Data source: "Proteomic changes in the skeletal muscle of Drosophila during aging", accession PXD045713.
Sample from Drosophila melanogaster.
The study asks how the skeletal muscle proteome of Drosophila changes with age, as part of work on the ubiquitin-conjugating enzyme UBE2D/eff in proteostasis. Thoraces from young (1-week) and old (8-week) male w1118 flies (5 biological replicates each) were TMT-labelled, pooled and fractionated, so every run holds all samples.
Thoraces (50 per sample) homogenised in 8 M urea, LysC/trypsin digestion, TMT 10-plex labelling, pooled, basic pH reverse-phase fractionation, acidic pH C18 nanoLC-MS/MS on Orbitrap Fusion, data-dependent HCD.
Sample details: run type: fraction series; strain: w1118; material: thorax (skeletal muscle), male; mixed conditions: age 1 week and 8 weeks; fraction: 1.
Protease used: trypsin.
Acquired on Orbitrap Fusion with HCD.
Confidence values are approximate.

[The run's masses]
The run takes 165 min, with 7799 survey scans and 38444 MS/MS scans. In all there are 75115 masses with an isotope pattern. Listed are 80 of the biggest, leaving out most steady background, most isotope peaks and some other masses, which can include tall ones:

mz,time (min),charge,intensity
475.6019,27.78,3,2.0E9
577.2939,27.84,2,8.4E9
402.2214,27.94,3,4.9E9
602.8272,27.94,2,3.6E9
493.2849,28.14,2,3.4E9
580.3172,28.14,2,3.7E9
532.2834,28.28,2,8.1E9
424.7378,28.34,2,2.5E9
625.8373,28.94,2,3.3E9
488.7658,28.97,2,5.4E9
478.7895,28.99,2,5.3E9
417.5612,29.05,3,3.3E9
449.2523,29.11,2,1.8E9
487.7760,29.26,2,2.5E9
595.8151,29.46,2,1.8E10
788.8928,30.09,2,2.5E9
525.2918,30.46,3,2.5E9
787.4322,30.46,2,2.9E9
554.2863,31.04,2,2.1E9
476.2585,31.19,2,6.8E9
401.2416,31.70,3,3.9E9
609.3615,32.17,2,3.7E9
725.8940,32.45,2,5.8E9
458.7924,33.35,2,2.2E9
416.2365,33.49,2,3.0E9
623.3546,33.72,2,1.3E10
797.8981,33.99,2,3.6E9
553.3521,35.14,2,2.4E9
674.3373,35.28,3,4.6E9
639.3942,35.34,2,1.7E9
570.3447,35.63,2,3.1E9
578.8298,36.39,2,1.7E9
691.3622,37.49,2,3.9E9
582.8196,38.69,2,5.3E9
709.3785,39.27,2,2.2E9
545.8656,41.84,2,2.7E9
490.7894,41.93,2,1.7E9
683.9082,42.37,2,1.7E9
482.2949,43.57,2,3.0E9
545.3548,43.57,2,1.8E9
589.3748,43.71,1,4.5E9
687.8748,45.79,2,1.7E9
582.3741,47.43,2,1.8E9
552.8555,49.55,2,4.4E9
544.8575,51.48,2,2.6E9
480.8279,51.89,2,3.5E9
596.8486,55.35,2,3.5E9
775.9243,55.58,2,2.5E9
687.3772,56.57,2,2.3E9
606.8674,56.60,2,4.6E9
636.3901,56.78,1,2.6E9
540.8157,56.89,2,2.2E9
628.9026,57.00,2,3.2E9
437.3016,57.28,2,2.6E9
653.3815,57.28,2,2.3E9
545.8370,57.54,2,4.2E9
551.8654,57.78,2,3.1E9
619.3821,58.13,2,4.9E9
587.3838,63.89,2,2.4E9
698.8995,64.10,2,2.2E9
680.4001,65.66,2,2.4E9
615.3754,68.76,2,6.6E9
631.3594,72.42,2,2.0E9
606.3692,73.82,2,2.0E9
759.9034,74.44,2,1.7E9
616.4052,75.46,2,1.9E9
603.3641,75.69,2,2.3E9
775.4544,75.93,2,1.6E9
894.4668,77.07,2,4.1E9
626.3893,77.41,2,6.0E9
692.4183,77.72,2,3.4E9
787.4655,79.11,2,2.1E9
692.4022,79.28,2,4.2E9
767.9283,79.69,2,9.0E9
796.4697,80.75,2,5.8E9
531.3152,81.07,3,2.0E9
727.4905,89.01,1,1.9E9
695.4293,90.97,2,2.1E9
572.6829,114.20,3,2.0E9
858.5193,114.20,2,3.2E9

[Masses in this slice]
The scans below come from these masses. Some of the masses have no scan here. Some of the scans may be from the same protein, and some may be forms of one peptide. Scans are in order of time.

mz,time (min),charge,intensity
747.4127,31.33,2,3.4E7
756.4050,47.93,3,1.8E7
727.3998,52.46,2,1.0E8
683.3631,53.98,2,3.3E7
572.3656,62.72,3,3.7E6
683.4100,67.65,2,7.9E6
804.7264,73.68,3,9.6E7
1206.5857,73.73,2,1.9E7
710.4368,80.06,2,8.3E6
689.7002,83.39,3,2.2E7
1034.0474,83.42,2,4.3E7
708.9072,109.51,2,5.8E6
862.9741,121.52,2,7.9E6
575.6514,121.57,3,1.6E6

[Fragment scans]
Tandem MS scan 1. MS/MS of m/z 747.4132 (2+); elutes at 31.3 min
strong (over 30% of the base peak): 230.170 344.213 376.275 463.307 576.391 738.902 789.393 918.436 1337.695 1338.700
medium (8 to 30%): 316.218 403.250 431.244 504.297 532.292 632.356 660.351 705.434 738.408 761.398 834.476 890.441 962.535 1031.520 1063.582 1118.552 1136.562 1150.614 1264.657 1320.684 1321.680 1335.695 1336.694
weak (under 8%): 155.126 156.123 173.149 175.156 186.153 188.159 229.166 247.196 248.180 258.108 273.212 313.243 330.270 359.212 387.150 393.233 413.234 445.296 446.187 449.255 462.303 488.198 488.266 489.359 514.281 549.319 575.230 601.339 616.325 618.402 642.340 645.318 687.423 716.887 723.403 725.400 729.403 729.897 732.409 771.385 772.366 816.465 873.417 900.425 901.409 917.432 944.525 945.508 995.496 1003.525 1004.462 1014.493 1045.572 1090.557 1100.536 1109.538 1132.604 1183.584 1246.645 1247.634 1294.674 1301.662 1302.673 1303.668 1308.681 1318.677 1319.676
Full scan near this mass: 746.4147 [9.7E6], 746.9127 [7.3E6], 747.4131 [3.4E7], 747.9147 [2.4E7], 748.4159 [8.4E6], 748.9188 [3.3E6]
Potential peptides:
  [+229.1629]-NSTQEEISK[+229.1629]	0.99
Protein: Large ribosomal subunit protein mL43 (mRpL43, Q9W1L1)
Ions assigned:
230.170 → whole tag
258.108 → internal QE
316.218 → a1
344.213 → b1
376.275 → y1
387.150 → internal QEE
403.250 → a2
413.234 → b2-H2O
431.244 → b2
445.296 → y2-H2O
446.187 → internal STQE
463.307 → y2
488.198 → internal TQEE
504.297 → a3
514.281 → b3-H2O
532.292 → b3
576.391 → y3
632.356 → a4
642.340 → b4-H2O
660.351 → b4
687.423 → y4-H2O
705.434 → y4
738.408 → parent-H2O(2+)
738.902 → parent-NH3(2+)
761.398 → a5
771.385 → b5-H2O
772.366 → b5-NH3
789.393 → b5
816.465 → y5-H2O
834.476 → y5
890.441 → a6
900.425 → b6-H2O
901.409 → b6-NH3
918.436 → b6
944.525 → y6-H2O
945.508 → y6-NH3
962.535 → y6
1003.525 → a7
1014.493 → b7-NH3
1031.520 → b7
1045.572 → y7-H2O
1063.582 → y7
1090.557 → a8
1100.536 → b8-H2O
1118.552 → b8
1132.604 → y8-H2O
1150.614 → y8

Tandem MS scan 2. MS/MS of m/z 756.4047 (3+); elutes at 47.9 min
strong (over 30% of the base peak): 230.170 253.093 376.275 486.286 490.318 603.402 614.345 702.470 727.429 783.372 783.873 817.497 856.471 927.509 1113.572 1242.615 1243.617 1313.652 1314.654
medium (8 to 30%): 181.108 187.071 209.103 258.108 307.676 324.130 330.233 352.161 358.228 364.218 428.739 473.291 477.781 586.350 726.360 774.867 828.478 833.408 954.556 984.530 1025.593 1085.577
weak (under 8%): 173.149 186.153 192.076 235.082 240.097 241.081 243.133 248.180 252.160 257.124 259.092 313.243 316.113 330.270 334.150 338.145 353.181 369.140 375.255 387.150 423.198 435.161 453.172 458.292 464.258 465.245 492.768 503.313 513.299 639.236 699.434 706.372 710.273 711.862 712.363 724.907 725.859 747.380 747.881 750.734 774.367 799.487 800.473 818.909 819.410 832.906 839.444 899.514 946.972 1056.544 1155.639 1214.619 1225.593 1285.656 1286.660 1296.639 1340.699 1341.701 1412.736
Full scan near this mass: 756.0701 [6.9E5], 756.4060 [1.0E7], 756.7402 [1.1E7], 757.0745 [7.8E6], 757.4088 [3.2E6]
Potential peptides:
  [+229.1629]-QQQLEAGEEAHDVLNK[+229.1629]	0.99
Protein: Large ribosomal subunit protein mL43 (mRpL43, Q9W1L1)
Ions assigned:
181.108 → internal AH-CO
187.071 → internal GE
209.103 → internal AH
230.170 → whole tag
240.097 → internal EAG-H2O
241.081 → internal EE-H2O
243.133 → internal LE
253.093 → internal HD
257.124 → internal QQ
258.108 → internal EAG
259.092 → internal EE
316.113 → internal GEE
324.130 → internal AHD
330.233 → a1
338.145 → internal EAH
352.161 → internal HDV
358.228 → b1
376.275 → y1
387.150 → internal EAGE
423.198 → internal AHDV
453.172 → internal EAHD
458.292 → a2
465.245 → internal HDVL
473.291 → y2-NH3
477.781 → y6(2+)
486.286 → b2
490.318 → y2
513.299 → y7(2+)
586.350 → a3
603.402 → y3
614.345 → b3
699.434 → a4
702.470 → y4
706.372 → y11(2+)
725.859 → b11(2+)
726.360 → b11(2+)+i
727.429 → b4
750.734 → parent-NH3(3+)
774.367 → b12-H2O(2+)
774.867 → b12-H2O(2+)+i
783.372 → b12(2+)
783.873 → b12(2+)+i
799.487 → y5-H2O
800.473 → y5-NH3
817.497 → y5
828.478 → a5
832.906 → b13(2+)
833.408 → b13(2+)+i
839.444 → b5-NH3
856.471 → b5
899.514 → a6
927.509 → b6
946.972 → y15-NH3(2+)
954.556 → y6
984.530 → b7
1025.593 → y7
1085.577 → a8
1113.572 → b8
1214.619 → a9
1225.593 → b9-NH3
1242.615 → b9
1243.617 → b9+i
1285.656 → a10
1286.660 → a10+i
1313.652 → b10
1314.654 → b10+i
1340.699 → y10
1341.701 → y10+i

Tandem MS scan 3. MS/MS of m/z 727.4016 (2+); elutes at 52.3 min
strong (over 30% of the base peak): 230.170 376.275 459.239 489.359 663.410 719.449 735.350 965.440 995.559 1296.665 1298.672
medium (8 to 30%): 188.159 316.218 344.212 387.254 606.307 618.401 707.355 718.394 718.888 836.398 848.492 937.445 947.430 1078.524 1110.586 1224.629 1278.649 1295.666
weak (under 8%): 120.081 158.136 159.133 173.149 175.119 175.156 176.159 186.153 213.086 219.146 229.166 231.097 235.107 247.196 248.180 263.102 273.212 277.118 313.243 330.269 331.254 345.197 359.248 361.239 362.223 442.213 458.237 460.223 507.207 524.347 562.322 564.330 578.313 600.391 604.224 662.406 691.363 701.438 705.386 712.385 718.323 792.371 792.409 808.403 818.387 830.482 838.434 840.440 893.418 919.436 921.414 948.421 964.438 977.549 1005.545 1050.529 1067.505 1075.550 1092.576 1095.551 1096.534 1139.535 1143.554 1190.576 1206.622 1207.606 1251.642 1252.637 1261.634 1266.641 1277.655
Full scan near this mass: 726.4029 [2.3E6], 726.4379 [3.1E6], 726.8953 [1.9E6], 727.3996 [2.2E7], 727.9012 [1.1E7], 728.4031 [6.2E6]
Potential peptides:
  [+229.1629]-NDFETEIK[+229.1629]	0.99
Protein: Sphingosine-1-phosphate lyase (Sply, Q9V7Y2)
Ions assigned:
120.081 → immonium F
213.086 → internal ET-H2O
230.170 → whole tag
231.097 → internal ET
235.107 → internal DF-CO
263.102 → internal DF
277.118 → internal FE
316.218 → a1
344.212 → b1
359.248 → y1-NH3
376.275 → y1
442.213 → b2-NH3
459.239 → b2
489.359 → y2
507.207 → internal FETE
578.313 → a3
600.391 → y3-H2O
606.307 → b3
618.401 → y3
701.438 → y4-H2O
707.355 → a4
718.323 → b4-NH3
718.394 → parent-H2O(2+)
718.888 → parent-NH3(2+)
719.449 → y4
735.350 → b4
808.403 → a5
818.387 → b5-H2O
830.482 → y5-H2O
836.398 → b5
848.492 → y5
937.445 → a6
947.430 → b6-H2O
948.421 → b6-NH3
965.440 → b6
977.549 → y6-H2O
995.559 → y6
1050.529 → a7
1078.524 → b7
1092.576 → y7-H2O
1110.586 → y7

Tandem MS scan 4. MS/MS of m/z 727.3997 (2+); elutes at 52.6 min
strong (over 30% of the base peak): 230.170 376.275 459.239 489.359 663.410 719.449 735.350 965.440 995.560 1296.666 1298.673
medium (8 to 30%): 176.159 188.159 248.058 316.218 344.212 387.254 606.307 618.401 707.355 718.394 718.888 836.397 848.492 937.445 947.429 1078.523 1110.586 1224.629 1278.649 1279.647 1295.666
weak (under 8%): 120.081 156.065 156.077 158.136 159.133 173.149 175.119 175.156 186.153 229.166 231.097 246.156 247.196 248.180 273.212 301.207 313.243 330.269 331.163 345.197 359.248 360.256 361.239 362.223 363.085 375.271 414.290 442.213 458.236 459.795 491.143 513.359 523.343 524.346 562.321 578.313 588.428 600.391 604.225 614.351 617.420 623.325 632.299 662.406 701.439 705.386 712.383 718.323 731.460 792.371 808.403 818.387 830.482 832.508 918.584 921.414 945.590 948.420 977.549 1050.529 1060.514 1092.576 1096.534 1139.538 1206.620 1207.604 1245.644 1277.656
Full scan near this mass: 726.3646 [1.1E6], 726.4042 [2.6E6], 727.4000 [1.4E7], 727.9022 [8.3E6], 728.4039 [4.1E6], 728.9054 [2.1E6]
The same precursor as scan 3 and at about the same time. Recurring here: scan 3's b7, y1, y2, y3, y4, y5, y6 and y7.
Potential peptides:
  [+229.1629]-NDFETEIK[+229.1629]	0.99
Protein: Sphingosine-1-phosphate lyase (Sply, Q9V7Y2)
Ions assigned:
120.081 → immonium F
230.170 → whole tag
231.097 → internal ET
316.218 → a1
344.212 → b1
359.248 → y1-NH3
376.275 → y1
442.213 → b2-NH3
459.239 → b2
489.359 → y2
578.313 → a3
600.391 → y3-H2O
606.307 → b3
618.401 → y3
701.439 → y4-H2O
707.355 → a4
718.323 → b4-NH3
718.394 → parent-H2O(2+)
718.888 → parent-NH3(2+)
719.449 → y4
735.350 → b4
808.403 → a5
818.387 → b5-H2O
830.482 → y5-H2O
836.397 → b5
848.492 → y5
937.445 → a6
947.429 → b6-H2O
948.420 → b6-NH3
965.440 → b6
977.549 → y6-H2O
995.560 → y6
1050.529 → a7
1060.514 → b7-H2O
1078.523 → b7
1092.576 → y7-H2O
1110.586 → y7

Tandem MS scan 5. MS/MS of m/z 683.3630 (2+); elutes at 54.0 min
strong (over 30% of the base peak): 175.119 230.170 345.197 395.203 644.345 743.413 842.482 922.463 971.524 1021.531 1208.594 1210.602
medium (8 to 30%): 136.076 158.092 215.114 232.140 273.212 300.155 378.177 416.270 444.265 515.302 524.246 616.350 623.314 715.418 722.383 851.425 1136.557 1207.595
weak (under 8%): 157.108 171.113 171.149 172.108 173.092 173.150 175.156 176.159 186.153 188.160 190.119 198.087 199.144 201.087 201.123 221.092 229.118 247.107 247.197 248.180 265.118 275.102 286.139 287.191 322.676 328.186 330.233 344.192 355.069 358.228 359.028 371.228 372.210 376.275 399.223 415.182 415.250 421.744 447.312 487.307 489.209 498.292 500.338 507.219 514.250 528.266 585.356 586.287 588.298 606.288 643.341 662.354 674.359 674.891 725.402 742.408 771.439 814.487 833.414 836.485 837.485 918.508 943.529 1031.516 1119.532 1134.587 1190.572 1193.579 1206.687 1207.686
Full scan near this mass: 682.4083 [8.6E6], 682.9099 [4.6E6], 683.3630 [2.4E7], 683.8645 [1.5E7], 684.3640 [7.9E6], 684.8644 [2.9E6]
Potential peptides:
  [+229.1629]-DVAEVVEYGR	0.99
Protein: beta-N-acetylhexosaminidase (Hexo1, Q0E8H9)
Ions assigned:
136.076 → immonium Y
157.108 → y1-H2O
158.092 → y1-NH3
171.113 → internal VA
171.149 → internal VV-CO
173.092 → internal AE-CO
175.119 → y1
199.144 → internal VV
201.087 → internal AE
201.123 → internal EV-CO
215.114 → y2-NH3
221.092 → internal YG
229.118 → internal EV
230.170 → whole tag
232.140 → y2
300.155 → internal VAE
328.186 → internal EVV
345.197 → b1
378.177 → y3-NH3
395.203 → y3
399.223 → internal VAEV
416.270 → a2
444.265 → b2
487.307 → a3
507.219 → y4-NH3
515.302 → b3
524.246 → y4
606.288 → y5-NH3
616.350 → a4
623.314 → y5
644.345 → b4
674.359 → parent-H2O(2+)
715.418 → a5
722.383 → y6
725.402 → b5-H2O
743.413 → b5
814.487 → a6
833.414 → y7-H2O
842.482 → b6
851.425 → y7
922.463 → y8
943.529 → a7
971.524 → b7
1021.531 → y9
1134.587 → b8

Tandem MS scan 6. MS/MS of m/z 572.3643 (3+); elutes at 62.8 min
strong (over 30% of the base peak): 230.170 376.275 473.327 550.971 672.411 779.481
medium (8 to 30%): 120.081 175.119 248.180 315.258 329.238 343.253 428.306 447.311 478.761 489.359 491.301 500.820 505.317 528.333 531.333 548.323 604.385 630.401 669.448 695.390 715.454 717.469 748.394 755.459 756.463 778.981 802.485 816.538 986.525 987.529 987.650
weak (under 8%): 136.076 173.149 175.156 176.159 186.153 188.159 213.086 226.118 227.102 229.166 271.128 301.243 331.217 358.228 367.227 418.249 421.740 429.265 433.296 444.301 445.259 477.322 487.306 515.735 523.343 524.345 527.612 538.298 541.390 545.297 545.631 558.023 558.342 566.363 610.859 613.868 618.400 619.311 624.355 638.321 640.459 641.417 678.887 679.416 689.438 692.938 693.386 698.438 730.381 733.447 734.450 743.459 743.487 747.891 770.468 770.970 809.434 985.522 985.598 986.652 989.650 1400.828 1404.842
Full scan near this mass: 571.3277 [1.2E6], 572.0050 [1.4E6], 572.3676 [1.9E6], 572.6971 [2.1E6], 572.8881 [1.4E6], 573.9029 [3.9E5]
Potential peptides:
  [+229.1629]-TSIVITRPEIK[+229.1629]	0.98
Protein: LD01527p (ssp3, Q9VJ35)
Ions assigned:
230.170 → whole tag
331.217 → b1
358.228 → y4(2+)
376.275 → y1
418.249 → b2
489.359 → y2
500.820 → b7(2+)
531.333 → b3
566.363 → parent-H2O(3+)
613.868 → b9(2+)
618.400 → y3
630.401 → b4
692.938 → y10(2+)
715.454 → y4
743.487 → b5

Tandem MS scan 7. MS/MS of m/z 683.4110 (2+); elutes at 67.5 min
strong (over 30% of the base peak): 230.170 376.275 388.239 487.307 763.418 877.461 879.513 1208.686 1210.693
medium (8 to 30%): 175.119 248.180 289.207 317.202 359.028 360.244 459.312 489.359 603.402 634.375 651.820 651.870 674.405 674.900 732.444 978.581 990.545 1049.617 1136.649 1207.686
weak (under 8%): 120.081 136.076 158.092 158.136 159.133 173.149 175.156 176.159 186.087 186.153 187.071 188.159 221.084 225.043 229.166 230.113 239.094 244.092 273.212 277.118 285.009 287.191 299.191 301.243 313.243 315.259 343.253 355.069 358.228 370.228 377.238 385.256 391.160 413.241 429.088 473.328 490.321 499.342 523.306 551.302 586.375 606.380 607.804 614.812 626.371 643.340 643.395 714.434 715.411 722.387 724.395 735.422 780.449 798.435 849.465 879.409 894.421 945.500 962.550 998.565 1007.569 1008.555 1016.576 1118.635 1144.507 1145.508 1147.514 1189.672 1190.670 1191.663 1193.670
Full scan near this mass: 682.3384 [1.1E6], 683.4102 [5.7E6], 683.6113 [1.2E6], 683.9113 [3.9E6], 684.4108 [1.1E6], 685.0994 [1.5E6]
Potential peptides:
  [+229.1629]-SAVFENLK[+229.1629]	0.99
Protein: Protein suppressor of forked (su(f), P25991)
Ions assigned:
120.081 → immonium F
230.170 → whole tag
244.092 → internal EN
277.118 → internal FE
289.207 → a1
317.202 → b1
360.244 → a2
370.228 → b2-H2O
376.275 → y1
388.239 → b2
391.160 → internal FEN
459.312 → a3
487.307 → b3
489.359 → y2
586.375 → y3-NH3
603.402 → y3
606.380 → a4
634.375 → b4
674.405 → parent-H2O(2+)
674.900 → parent-NH3(2+)
714.434 → y4-H2O
715.411 → y4-NH3
732.444 → y4
735.422 → a5
763.418 → b5
849.465 → a6
877.461 → b6
879.513 → y5
962.550 → a7
978.581 → y6
990.545 → b7
1049.617 → y7

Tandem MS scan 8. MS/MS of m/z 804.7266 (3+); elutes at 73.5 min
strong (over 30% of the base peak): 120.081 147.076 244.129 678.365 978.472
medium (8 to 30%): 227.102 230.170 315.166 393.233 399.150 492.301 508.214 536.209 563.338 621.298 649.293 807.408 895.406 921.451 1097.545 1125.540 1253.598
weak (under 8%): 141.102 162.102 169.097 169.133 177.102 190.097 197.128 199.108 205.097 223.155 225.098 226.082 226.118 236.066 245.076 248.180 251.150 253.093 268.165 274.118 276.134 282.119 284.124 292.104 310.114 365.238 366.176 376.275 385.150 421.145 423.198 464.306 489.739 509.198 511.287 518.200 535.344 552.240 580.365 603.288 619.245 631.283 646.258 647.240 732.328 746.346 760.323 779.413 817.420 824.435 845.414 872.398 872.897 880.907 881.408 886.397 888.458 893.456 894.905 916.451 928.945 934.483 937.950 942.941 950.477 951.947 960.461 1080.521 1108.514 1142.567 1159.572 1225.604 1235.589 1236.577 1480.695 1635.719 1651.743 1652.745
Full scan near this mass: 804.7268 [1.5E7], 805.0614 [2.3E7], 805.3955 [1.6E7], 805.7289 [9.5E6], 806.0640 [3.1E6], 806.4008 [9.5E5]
Potential peptides:
  [+229.1629]-YVADENGFQPEGDHLPVAPQ	0.99
Protein: FI14105p (Cpr49Ag-RA, D4G7G5)
Ions assigned:
120.081 → immonium F
141.102 → internal AP-CO
147.076 → y1
169.097 → internal AP
169.133 → internal PV-CO
177.102 → internal GF-CO
197.128 → internal PV
205.097 → internal GF
223.155 → internal HL-CO
225.098 → internal DH-CO
226.118 → y2-H2O
227.102 → y2-NH3
230.170 → whole tag
244.129 → y2
245.076 → internal DE
251.150 → internal HL
253.093 → internal DH
268.165 → internal PVA
276.134 → internal FQ
284.124 → internal PEG
310.114 → internal GDH
315.166 → y3
365.238 → a1
366.176 → internal DHL
393.233 → b1
399.150 → internal PEGD
423.198 → internal GDHL
464.306 → a2
492.301 → b2
511.287 → y5
535.344 → a3
536.209 → internal PEGDH
563.338 → b3
649.293 → internal PEGDHL
678.365 → b4
779.413 → a5
807.408 → b5
886.397 → b14-NH3(2+)
893.456 → a6
894.905 → b14(2+)
895.406 → b14(2+)+i
916.451 → y9-NH3
921.451 → b6
942.941 → b15-NH3(2+)
950.477 → a7
960.461 → b7-H2O
978.472 → b7
1097.545 → a8
1108.514 → b8-NH3
1125.540 → b8
1159.572 → y11
1225.604 → a9
1235.589 → b9-H2O
1236.577 → b9-NH3
1253.598 → b9
1651.743 → b13
1652.745 → b13+i

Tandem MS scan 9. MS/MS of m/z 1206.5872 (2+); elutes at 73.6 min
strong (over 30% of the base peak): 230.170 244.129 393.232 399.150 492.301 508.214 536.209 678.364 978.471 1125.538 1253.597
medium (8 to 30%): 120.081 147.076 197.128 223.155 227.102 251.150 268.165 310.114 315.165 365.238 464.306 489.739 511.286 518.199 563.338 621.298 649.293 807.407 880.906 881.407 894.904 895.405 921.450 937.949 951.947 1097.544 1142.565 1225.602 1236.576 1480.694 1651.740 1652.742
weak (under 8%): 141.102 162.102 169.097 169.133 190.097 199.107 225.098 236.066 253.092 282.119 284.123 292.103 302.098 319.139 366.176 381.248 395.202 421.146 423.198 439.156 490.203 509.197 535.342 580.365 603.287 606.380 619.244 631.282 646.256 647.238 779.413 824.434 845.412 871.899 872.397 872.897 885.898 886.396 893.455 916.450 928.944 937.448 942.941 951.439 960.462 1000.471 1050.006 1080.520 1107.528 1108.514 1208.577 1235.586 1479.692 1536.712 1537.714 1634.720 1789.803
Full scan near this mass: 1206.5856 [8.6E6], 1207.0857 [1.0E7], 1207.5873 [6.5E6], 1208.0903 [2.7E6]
The same neutral mass as scan 8, in a different charge state and at about the same time. The peaks in common include scan 8's b8, b9, b13, b14(2+), y1, y2, y3 and y5.
Potential peptides:
  [+229.1629]-YVADENGFQPEGDHLPVAPQ	0.99
Protein: FI14105p (Cpr49Ag-RA, D4G7G5)
Ions assigned:
120.081 → immonium F
141.102 → internal AP-CO
147.076 → y1
169.097 → internal AP
169.133 → internal PV-CO
197.128 → internal PV
223.155 → internal HL-CO
225.098 → internal DH-CO
227.102 → y2-NH3
230.170 → whole tag
244.129 → y2
251.150 → internal HL
253.092 → internal DH
268.165 → internal PVA
284.123 → internal PEG
302.098 → internal EGD
310.114 → internal GDH
315.165 → y3
319.139 → internal NGF
365.238 → a1
366.176 → internal DHL
381.248 → internal LPVA
393.232 → b1
399.150 → internal PEGD
423.198 → internal GDHL
439.156 → internal EGDH
464.306 → a2
492.301 → b2
511.286 → y5
535.342 → a3
536.209 → internal PEGDH
563.338 → b3
649.293 → internal PEGDHL
678.364 → b4
779.413 → a5
807.407 → b5
885.898 → b14-H2O(2+)
886.396 → b14-NH3(2+)
893.455 → a6
894.904 → b14(2+)
895.405 → b14(2+)+i
916.450 → y9-NH3
921.450 → b6
951.439 → b15(2+)
960.462 → b7-H2O
978.471 → b7
1097.544 → a8
1107.528 → b8-H2O
1108.514 → b8-NH3
1125.538 → b8
1225.602 → a9
1235.586 → b9-H2O
1236.576 → b9-NH3
1253.597 → b9
1479.692 → b11
1480.694 → b11+i
1536.712 → b12
1537.714 → b12+i
1634.720 → b13-NH3
1651.740 → b13
1652.742 → b13+i

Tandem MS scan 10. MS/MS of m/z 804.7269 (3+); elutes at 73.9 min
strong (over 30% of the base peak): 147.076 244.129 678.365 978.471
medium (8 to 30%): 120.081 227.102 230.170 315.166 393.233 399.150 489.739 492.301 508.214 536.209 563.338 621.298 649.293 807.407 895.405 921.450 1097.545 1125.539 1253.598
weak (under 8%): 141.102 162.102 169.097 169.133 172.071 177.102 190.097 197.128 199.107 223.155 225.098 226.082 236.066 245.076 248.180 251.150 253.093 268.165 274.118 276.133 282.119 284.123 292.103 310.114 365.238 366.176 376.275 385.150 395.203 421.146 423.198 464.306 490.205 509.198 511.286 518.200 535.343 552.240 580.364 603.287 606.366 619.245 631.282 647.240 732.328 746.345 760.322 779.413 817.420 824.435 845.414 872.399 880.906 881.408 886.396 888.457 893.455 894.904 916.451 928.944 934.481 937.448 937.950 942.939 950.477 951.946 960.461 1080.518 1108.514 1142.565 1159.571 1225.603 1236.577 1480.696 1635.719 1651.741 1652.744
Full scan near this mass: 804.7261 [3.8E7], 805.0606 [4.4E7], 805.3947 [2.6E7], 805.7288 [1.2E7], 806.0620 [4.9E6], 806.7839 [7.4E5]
Same precursor as scan 8 and at about the same time. Shared peaks include that scan's b9, b13, b14(2+), y1, y2, y3, y5 and y11.
Potential peptides:
  [+229.1629]-YVADENGFQPEGDHLPVAPQ	0.99
Protein: FI14105p (Cpr49Ag-RA, D4G7G5)
Ions assigned:
120.081 → immonium F
141.102 → internal AP-CO
147.076 → y1
169.097 → internal AP
169.133 → internal PV-CO
172.071 → internal NG
197.128 → internal PV
223.155 → internal HL-CO
225.098 → internal DH-CO
227.102 → y2-NH3
230.170 → whole tag
244.129 → y2
245.076 → internal DE
251.150 → internal HL
253.093 → internal DH
268.165 → internal PVA
276.133 → internal FQ
284.123 → internal PEG
310.114 → internal GDH
315.166 → y3
365.238 → a1
366.176 → internal DHL
393.233 → b1
399.150 → internal PEGD
423.198 → internal GDHL
464.306 → a2
492.301 → b2
511.286 → y5
535.343 → a3
536.209 → internal PEGDH
563.338 → b3
649.293 → internal PEGDHL
678.365 → b4
779.413 → a5
807.407 → b5
886.396 → b14-NH3(2+)
893.455 → a6
894.904 → b14(2+)
895.405 → b14(2+)+i
916.451 → y9-NH3
921.450 → b6
942.939 → b15-NH3(2+)
950.477 → a7
960.461 → b7-H2O
978.471 → b7
1097.545 → a8
1108.514 → b8-NH3
1125.539 → b8
1159.571 → y11
1225.603 → a9
1236.577 → b9-NH3
1253.598 → b9
1651.741 → b13
1652.744 → b13+i

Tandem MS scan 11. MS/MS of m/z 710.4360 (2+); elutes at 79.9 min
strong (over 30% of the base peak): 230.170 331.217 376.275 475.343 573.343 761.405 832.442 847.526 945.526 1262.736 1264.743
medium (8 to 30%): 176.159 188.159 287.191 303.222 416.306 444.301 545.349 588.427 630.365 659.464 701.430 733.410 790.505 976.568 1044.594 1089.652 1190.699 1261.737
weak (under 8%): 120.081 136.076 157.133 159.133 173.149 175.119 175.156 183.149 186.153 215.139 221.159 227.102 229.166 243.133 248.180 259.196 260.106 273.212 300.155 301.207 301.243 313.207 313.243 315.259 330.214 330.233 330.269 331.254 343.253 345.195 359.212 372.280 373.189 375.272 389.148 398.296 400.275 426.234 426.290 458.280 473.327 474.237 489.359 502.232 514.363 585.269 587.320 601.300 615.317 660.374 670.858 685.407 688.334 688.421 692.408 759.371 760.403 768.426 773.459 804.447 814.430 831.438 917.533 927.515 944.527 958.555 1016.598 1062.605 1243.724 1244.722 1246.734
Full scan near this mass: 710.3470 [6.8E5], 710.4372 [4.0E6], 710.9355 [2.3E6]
Potential peptides:
  [+229.1629]-TLEGMALVK[+229.1629]	0.99
Protein: beta-N-acetylhexosaminidase (Hexo1, Q0E8H9)
Ions assigned:
215.139 → internal LE-CO
230.170 → whole tag
243.133 → internal LE
260.106 → internal GMA
300.155 → internal LEG
303.222 → a1
330.233 → y4(2+)
331.217 → b1
373.189 → internal GMAL
376.275 → y1
389.148 → internal EGMA
416.306 → a2
426.290 → b2-H2O
444.301 → b2
475.343 → y2
545.349 → a3
573.343 → b3
588.427 → y3
630.365 → b4
659.464 → y4
701.430 → parent-H2O(2+)
733.410 → a5
761.405 → b5
790.505 → y5
804.447 → a6
814.430 → b6-H2O
832.442 → b6
847.526 → y6
917.533 → a7
927.515 → b7-H2O
945.526 → b7
958.555 → y7-H2O
976.568 → y7
1016.598 → a8
1044.594 → b8
1089.652 → y8

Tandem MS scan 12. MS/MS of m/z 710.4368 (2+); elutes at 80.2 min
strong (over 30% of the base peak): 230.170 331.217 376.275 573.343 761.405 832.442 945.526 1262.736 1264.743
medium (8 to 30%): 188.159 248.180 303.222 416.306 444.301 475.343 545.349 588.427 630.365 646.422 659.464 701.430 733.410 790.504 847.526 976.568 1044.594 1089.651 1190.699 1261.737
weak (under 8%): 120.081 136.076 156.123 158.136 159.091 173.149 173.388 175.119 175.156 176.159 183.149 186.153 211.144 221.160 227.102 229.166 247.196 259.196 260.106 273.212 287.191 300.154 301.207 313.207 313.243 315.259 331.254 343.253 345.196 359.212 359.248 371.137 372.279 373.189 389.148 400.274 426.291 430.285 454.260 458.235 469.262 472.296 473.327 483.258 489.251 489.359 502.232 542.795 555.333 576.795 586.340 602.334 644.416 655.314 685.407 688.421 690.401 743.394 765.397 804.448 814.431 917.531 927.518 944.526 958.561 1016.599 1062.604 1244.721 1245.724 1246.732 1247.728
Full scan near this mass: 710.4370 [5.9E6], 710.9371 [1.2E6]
Same precursor as scan 11 and at about the same time. Recurring here: scan 11's y1, y2, y3, y4, y5, y6, y7 and y8.
Potential peptides:
  [+229.1629]-TLEGMALVK[+229.1629]	0.99
Protein: beta-N-acetylhexosaminidase (Hexo1, Q0E8H9)
Ions assigned:
230.170 → whole tag
260.106 → internal GMA
300.154 → internal LEG
303.222 → a1
331.217 → b1
359.248 → y1-NH3
373.189 → internal GMAL
376.275 → y1
389.148 → internal EGMA
416.306 → a2
426.291 → b2-H2O
444.301 → b2
475.343 → y2
545.349 → a3
555.333 → b3-H2O
573.343 → b3
588.427 → y3
630.365 → b4
659.464 → y4
701.430 → parent-H2O(2+)
733.410 → a5
743.394 → b5-H2O
761.405 → b5
790.504 → y5
804.448 → a6
814.431 → b6-H2O
832.442 → b6
847.526 → y6
917.531 → a7
927.518 → b7-H2O
945.526 → b7
958.561 → y7-H2O
976.568 → y7
1016.599 → a8
1044.594 → b8
1089.651 → y8

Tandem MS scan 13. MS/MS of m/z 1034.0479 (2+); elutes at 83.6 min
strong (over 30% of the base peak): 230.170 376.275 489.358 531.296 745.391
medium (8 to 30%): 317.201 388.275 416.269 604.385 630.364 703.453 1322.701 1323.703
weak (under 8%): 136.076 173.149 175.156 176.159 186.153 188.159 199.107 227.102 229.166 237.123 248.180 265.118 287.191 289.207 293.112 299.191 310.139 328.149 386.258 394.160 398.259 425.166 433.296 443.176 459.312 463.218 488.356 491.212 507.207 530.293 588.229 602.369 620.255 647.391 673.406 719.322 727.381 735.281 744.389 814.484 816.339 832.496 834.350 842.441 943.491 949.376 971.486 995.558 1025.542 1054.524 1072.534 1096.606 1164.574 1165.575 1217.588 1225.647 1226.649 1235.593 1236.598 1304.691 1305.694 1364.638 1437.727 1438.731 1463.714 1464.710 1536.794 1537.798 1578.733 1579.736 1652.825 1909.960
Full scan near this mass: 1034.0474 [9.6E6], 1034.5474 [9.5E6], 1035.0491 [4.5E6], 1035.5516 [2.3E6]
Potential peptides:
  [+229.1629]-SVDVDPETYEVDIK[+229.1629]	0.99
Protein: Sphingosine-1-phosphate lyase (Sply, Q9V7Y2)
Ions assigned:
136.076 → immonium Y
199.107 → internal PE-CO
227.102 → internal PE
230.170 → whole tag
237.123 → internal TY-CO
265.118 → internal TY
289.207 → a1
293.112 → internal YE
310.139 → internal PET-H2O
317.201 → b1
328.149 → internal PET
376.275 → y1
388.275 → a2
394.160 → internal ETY
398.259 → b2-H2O
416.269 → b2
443.176 → internal DPET
489.358 → y2
491.212 → internal PETY
507.207 → internal YEVD
531.296 → b3
602.369 → a4
604.385 → y3
620.255 → internal PETYE
630.364 → b4
703.453 → y4
719.322 → internal PETYEV
727.381 → b5-H2O
745.391 → b5
814.484 → y5-H2O
832.496 → y5
842.441 → b6
943.491 → a7
971.486 → b7
995.558 → y6
1025.542 → parent-NH3(2+)
1054.524 → b8-H2O
1072.534 → b8
1096.606 → y7
1217.588 → b9-H2O
1225.647 → y8
1226.649 → y8+i
1235.593 → b9
1236.598 → b9+i
1304.691 → y9-H2O
1305.694 → y9-H2O+i
1322.701 → y9
1323.703 → y9+i
1364.638 → b10
1437.727 → y10
1438.731 → y10+i
1463.714 → b11
1464.710 → b11+i
1536.794 → y11
1578.733 → b12
1579.736 → b12+i

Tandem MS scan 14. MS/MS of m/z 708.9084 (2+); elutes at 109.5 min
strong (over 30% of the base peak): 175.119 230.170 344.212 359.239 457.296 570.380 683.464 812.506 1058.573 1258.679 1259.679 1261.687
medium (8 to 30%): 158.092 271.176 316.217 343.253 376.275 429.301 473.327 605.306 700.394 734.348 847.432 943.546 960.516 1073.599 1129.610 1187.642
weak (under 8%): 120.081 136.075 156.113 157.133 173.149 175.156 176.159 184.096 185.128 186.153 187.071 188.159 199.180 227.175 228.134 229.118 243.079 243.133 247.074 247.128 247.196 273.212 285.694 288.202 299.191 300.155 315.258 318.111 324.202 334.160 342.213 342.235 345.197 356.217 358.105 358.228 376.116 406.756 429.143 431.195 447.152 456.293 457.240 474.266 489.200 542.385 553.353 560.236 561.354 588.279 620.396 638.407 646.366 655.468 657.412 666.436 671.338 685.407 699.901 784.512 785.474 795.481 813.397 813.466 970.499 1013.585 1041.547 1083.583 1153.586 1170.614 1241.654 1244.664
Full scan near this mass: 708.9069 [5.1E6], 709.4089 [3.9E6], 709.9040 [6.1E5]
Potential peptides:
  [+229.1629]-NLLLEMDALR	0.99
Protein: Syntaxin 17, isoform B (Syx17, M9PEM1)
Ions assigned:
157.133 → internal AL-CO
158.092 → y1-NH3
175.119 → y1
185.128 → internal AL
187.071 → internal DA
199.180 → internal LL-CO
227.175 → internal LL
230.170 → whole tag
243.133 → internal LE
247.074 → internal MD
271.176 → y2-NH3
288.202 → y2
300.155 → internal DAL
316.217 → a1
318.111 → internal MDA
342.213 → y3-NH3
344.212 → b1
356.217 → internal LLE
358.105 → internal EMD-H2O
359.239 → y3
376.116 → internal EMD
429.301 → a2
431.195 → internal MDAL
447.152 → internal EMDA
457.240 → y4-NH3
457.296 → b2
474.266 → y4
489.200 → internal LEMD
542.385 → a3
553.353 → b3-NH3
570.380 → b3
588.279 → y5-NH3
605.306 → y5
655.468 → a4
666.436 → b4-NH3
683.464 → b4
699.901 → parent-H2O(2+)
700.394 → parent-NH3(2+)
734.348 → y6
784.512 → a5
795.481 → b5-NH3
812.506 → b5
847.432 → y7
943.546 → b6
960.516 → y8
1041.547 → b7-NH3
1058.573 → b7
1073.599 → y9
1129.610 → b8

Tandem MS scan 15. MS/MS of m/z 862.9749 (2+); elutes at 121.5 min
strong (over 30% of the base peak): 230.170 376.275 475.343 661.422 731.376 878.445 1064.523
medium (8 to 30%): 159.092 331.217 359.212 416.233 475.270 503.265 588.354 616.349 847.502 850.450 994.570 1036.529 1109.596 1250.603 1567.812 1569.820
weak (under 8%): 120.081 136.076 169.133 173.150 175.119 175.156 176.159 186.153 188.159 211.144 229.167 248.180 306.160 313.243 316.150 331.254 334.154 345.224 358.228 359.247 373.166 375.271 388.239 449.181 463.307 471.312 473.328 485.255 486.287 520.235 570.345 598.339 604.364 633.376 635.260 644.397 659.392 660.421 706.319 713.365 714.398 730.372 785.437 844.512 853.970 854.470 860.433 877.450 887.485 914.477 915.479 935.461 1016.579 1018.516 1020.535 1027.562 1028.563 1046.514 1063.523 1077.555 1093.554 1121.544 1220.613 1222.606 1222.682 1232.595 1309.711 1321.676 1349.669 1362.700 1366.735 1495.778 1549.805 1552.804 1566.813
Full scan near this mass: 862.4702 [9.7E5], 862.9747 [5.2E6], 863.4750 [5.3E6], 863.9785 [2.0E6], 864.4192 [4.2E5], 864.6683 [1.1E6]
Potential peptides:
  [+229.1629]-EGSIDFWWVK[+229.1629]	0.99
Protein: isoleucine--tRNA ligase (CG5414-RA, C4XVL0)
Ions assigned:
120.081 → immonium F
159.092 → immonium W
230.170 → whole tag
306.160 → internal FW-CO
316.150 → internal SID
331.217 → a1
334.154 → internal FW
359.212 → b1
359.247 → y1-NH3
373.166 → internal WW
376.275 → y1
388.239 → a2
416.233 → b2
449.181 → internal DFW
475.270 → a3
475.343 → y2
485.255 → b3-H2O
503.265 → b3
520.235 → internal FWW
588.354 → a4
598.339 → b4-H2O
616.349 → b4
635.260 → internal DFWW
644.397 → y3-NH3
661.422 → y3
713.365 → b5-H2O
731.376 → b5
847.502 → y4
850.450 → a6
853.970 → parent-H2O(2+)
854.470 → parent-H2O(2+)+i
860.433 → b6-H2O
878.445 → b6
994.570 → y5
1036.529 → a7
1046.514 → b7-H2O
1064.523 → b7
1109.596 → y6
1222.606 → a8
1222.682 → y7
1232.595 → b8-H2O
1250.603 → b8
1309.711 → y8
1321.676 → a9
1349.669 → b9
1366.735 → y9
Probable second peptide in the scan: [+229.1629]-QQIDAELPVTEDSLEIIDVAR [z=3] - y1 175.119, y3 345.224, b2 486.287, b4 714.398, b5 785.437, b6 914.477, b7 1027.562

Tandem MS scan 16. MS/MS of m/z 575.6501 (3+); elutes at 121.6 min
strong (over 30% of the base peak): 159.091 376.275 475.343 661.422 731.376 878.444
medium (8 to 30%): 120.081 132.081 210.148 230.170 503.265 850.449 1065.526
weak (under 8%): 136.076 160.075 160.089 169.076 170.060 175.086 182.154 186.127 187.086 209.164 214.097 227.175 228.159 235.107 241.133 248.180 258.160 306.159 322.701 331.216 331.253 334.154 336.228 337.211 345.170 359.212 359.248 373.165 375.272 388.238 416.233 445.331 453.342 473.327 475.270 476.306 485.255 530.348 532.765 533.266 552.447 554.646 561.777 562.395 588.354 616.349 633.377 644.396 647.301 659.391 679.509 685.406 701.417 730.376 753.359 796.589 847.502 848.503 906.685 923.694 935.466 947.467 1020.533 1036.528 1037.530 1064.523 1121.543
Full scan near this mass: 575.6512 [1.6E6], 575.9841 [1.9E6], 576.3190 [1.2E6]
The same neutral mass as scan 15, in a different charge state and at about the same time. Recurring here: scan 15's b4, b5, b6, b7, y1, y2, y3 and y4.
Potential peptides:
  [+229.1629]-EGSIDFWWVK[+229.1629]	0.99
Protein: isoleucine--tRNA ligase (CG5414-RA, C4XVL0)
Ions assigned:
120.081 → immonium F
159.091 → immonium W
230.170 → whole tag
306.159 → internal FW-CO
322.701 → y3-NH3(2+)
331.216 → y3(2+)
334.154 → internal FW
345.170 → internal WW-CO
359.212 → b1
359.248 → y1-NH3
373.165 → internal WW
376.275 → y1
388.238 → a2
416.233 → b2
475.270 → a3
475.343 → y2
485.255 → b3-H2O
503.265 → b3
588.354 → a4
616.349 → b4
644.396 → y3-NH3
661.422 → y3
731.376 → b5
847.502 → y4
848.503 → y4+i
850.449 → a6
878.444 → b6
1036.528 → a7
1037.530 → a7+i
1064.523 → b7
1065.526 → b7+i

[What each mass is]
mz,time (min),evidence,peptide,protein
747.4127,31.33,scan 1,[+229.1629]-NSTQEEISK[+229.1629],mRpL43
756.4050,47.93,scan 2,[+229.1629]-QQQLEAGEEAHDVLNK[+229.1629],mRpL43
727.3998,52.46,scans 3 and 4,[+229.1629]-NDFETEIK[+229.1629],Sply
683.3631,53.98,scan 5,[+229.1629]-DVAEVVEYGR,Hexo1
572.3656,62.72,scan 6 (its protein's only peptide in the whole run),[+229.1629]-TSIVITRPEIK[+229.1629],ssp3 (rests on one peptide)
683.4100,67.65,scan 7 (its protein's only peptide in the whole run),[+229.1629]-SAVFENLK[+229.1629],su(f) (rests on one peptide)
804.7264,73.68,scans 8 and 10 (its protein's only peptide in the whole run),[+229.1629]-YVADENGFQPEGDHLPVAPQ,Cpr49Ag-RA (rests on one peptide)
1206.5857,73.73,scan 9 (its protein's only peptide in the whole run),[+229.1629]-YVADENGFQPEGDHLPVAPQ,Cpr49Ag-RA (rests on one peptide)
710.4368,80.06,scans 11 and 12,[+229.1629]-TLEGMALVK[+229.1629],Hexo1
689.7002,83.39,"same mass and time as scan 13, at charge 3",[+229.1629]-SVDVDPETYEVDIK[+229.1629],Sply
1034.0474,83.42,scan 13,[+229.1629]-SVDVDPETYEVDIK[+229.1629],Sply
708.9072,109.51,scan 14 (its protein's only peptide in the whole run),[+229.1629]-NLLLEMDALR,Syx17 (rests on one peptide)
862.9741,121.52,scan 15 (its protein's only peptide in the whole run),[+229.1629]-EGSIDFWWVK[+229.1629],isoleucine--tRNA ligase (C4XVL0) (rests on one peptide)
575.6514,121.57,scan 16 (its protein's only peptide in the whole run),[+229.1629]-EGSIDFWWVK[+229.1629],isoleucine--tRNA ligase (C4XVL0) (rests on one peptide)

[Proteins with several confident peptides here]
- Scans 1 and 2: 2 peptides of Large ribosomal subunit protein mL43 (mRpL43, Q9W1L1). These scans cover residues 93-101 and 173-188 of its 192 residues.
- Scans 3, 4 and 13: 2 peptides of Sphingosine-1-phosphate lyase (Sply, Q9V7Y2). These scans cover residues 84-91 and 247-260 of its 545 residues.
- Scans 5, 11 and 12: 2 peptides of beta-N-acetylhexosaminidase (Hexo1, Q0E8H9). These scans cover residues 236-244 and 284-293 of its 622 residues.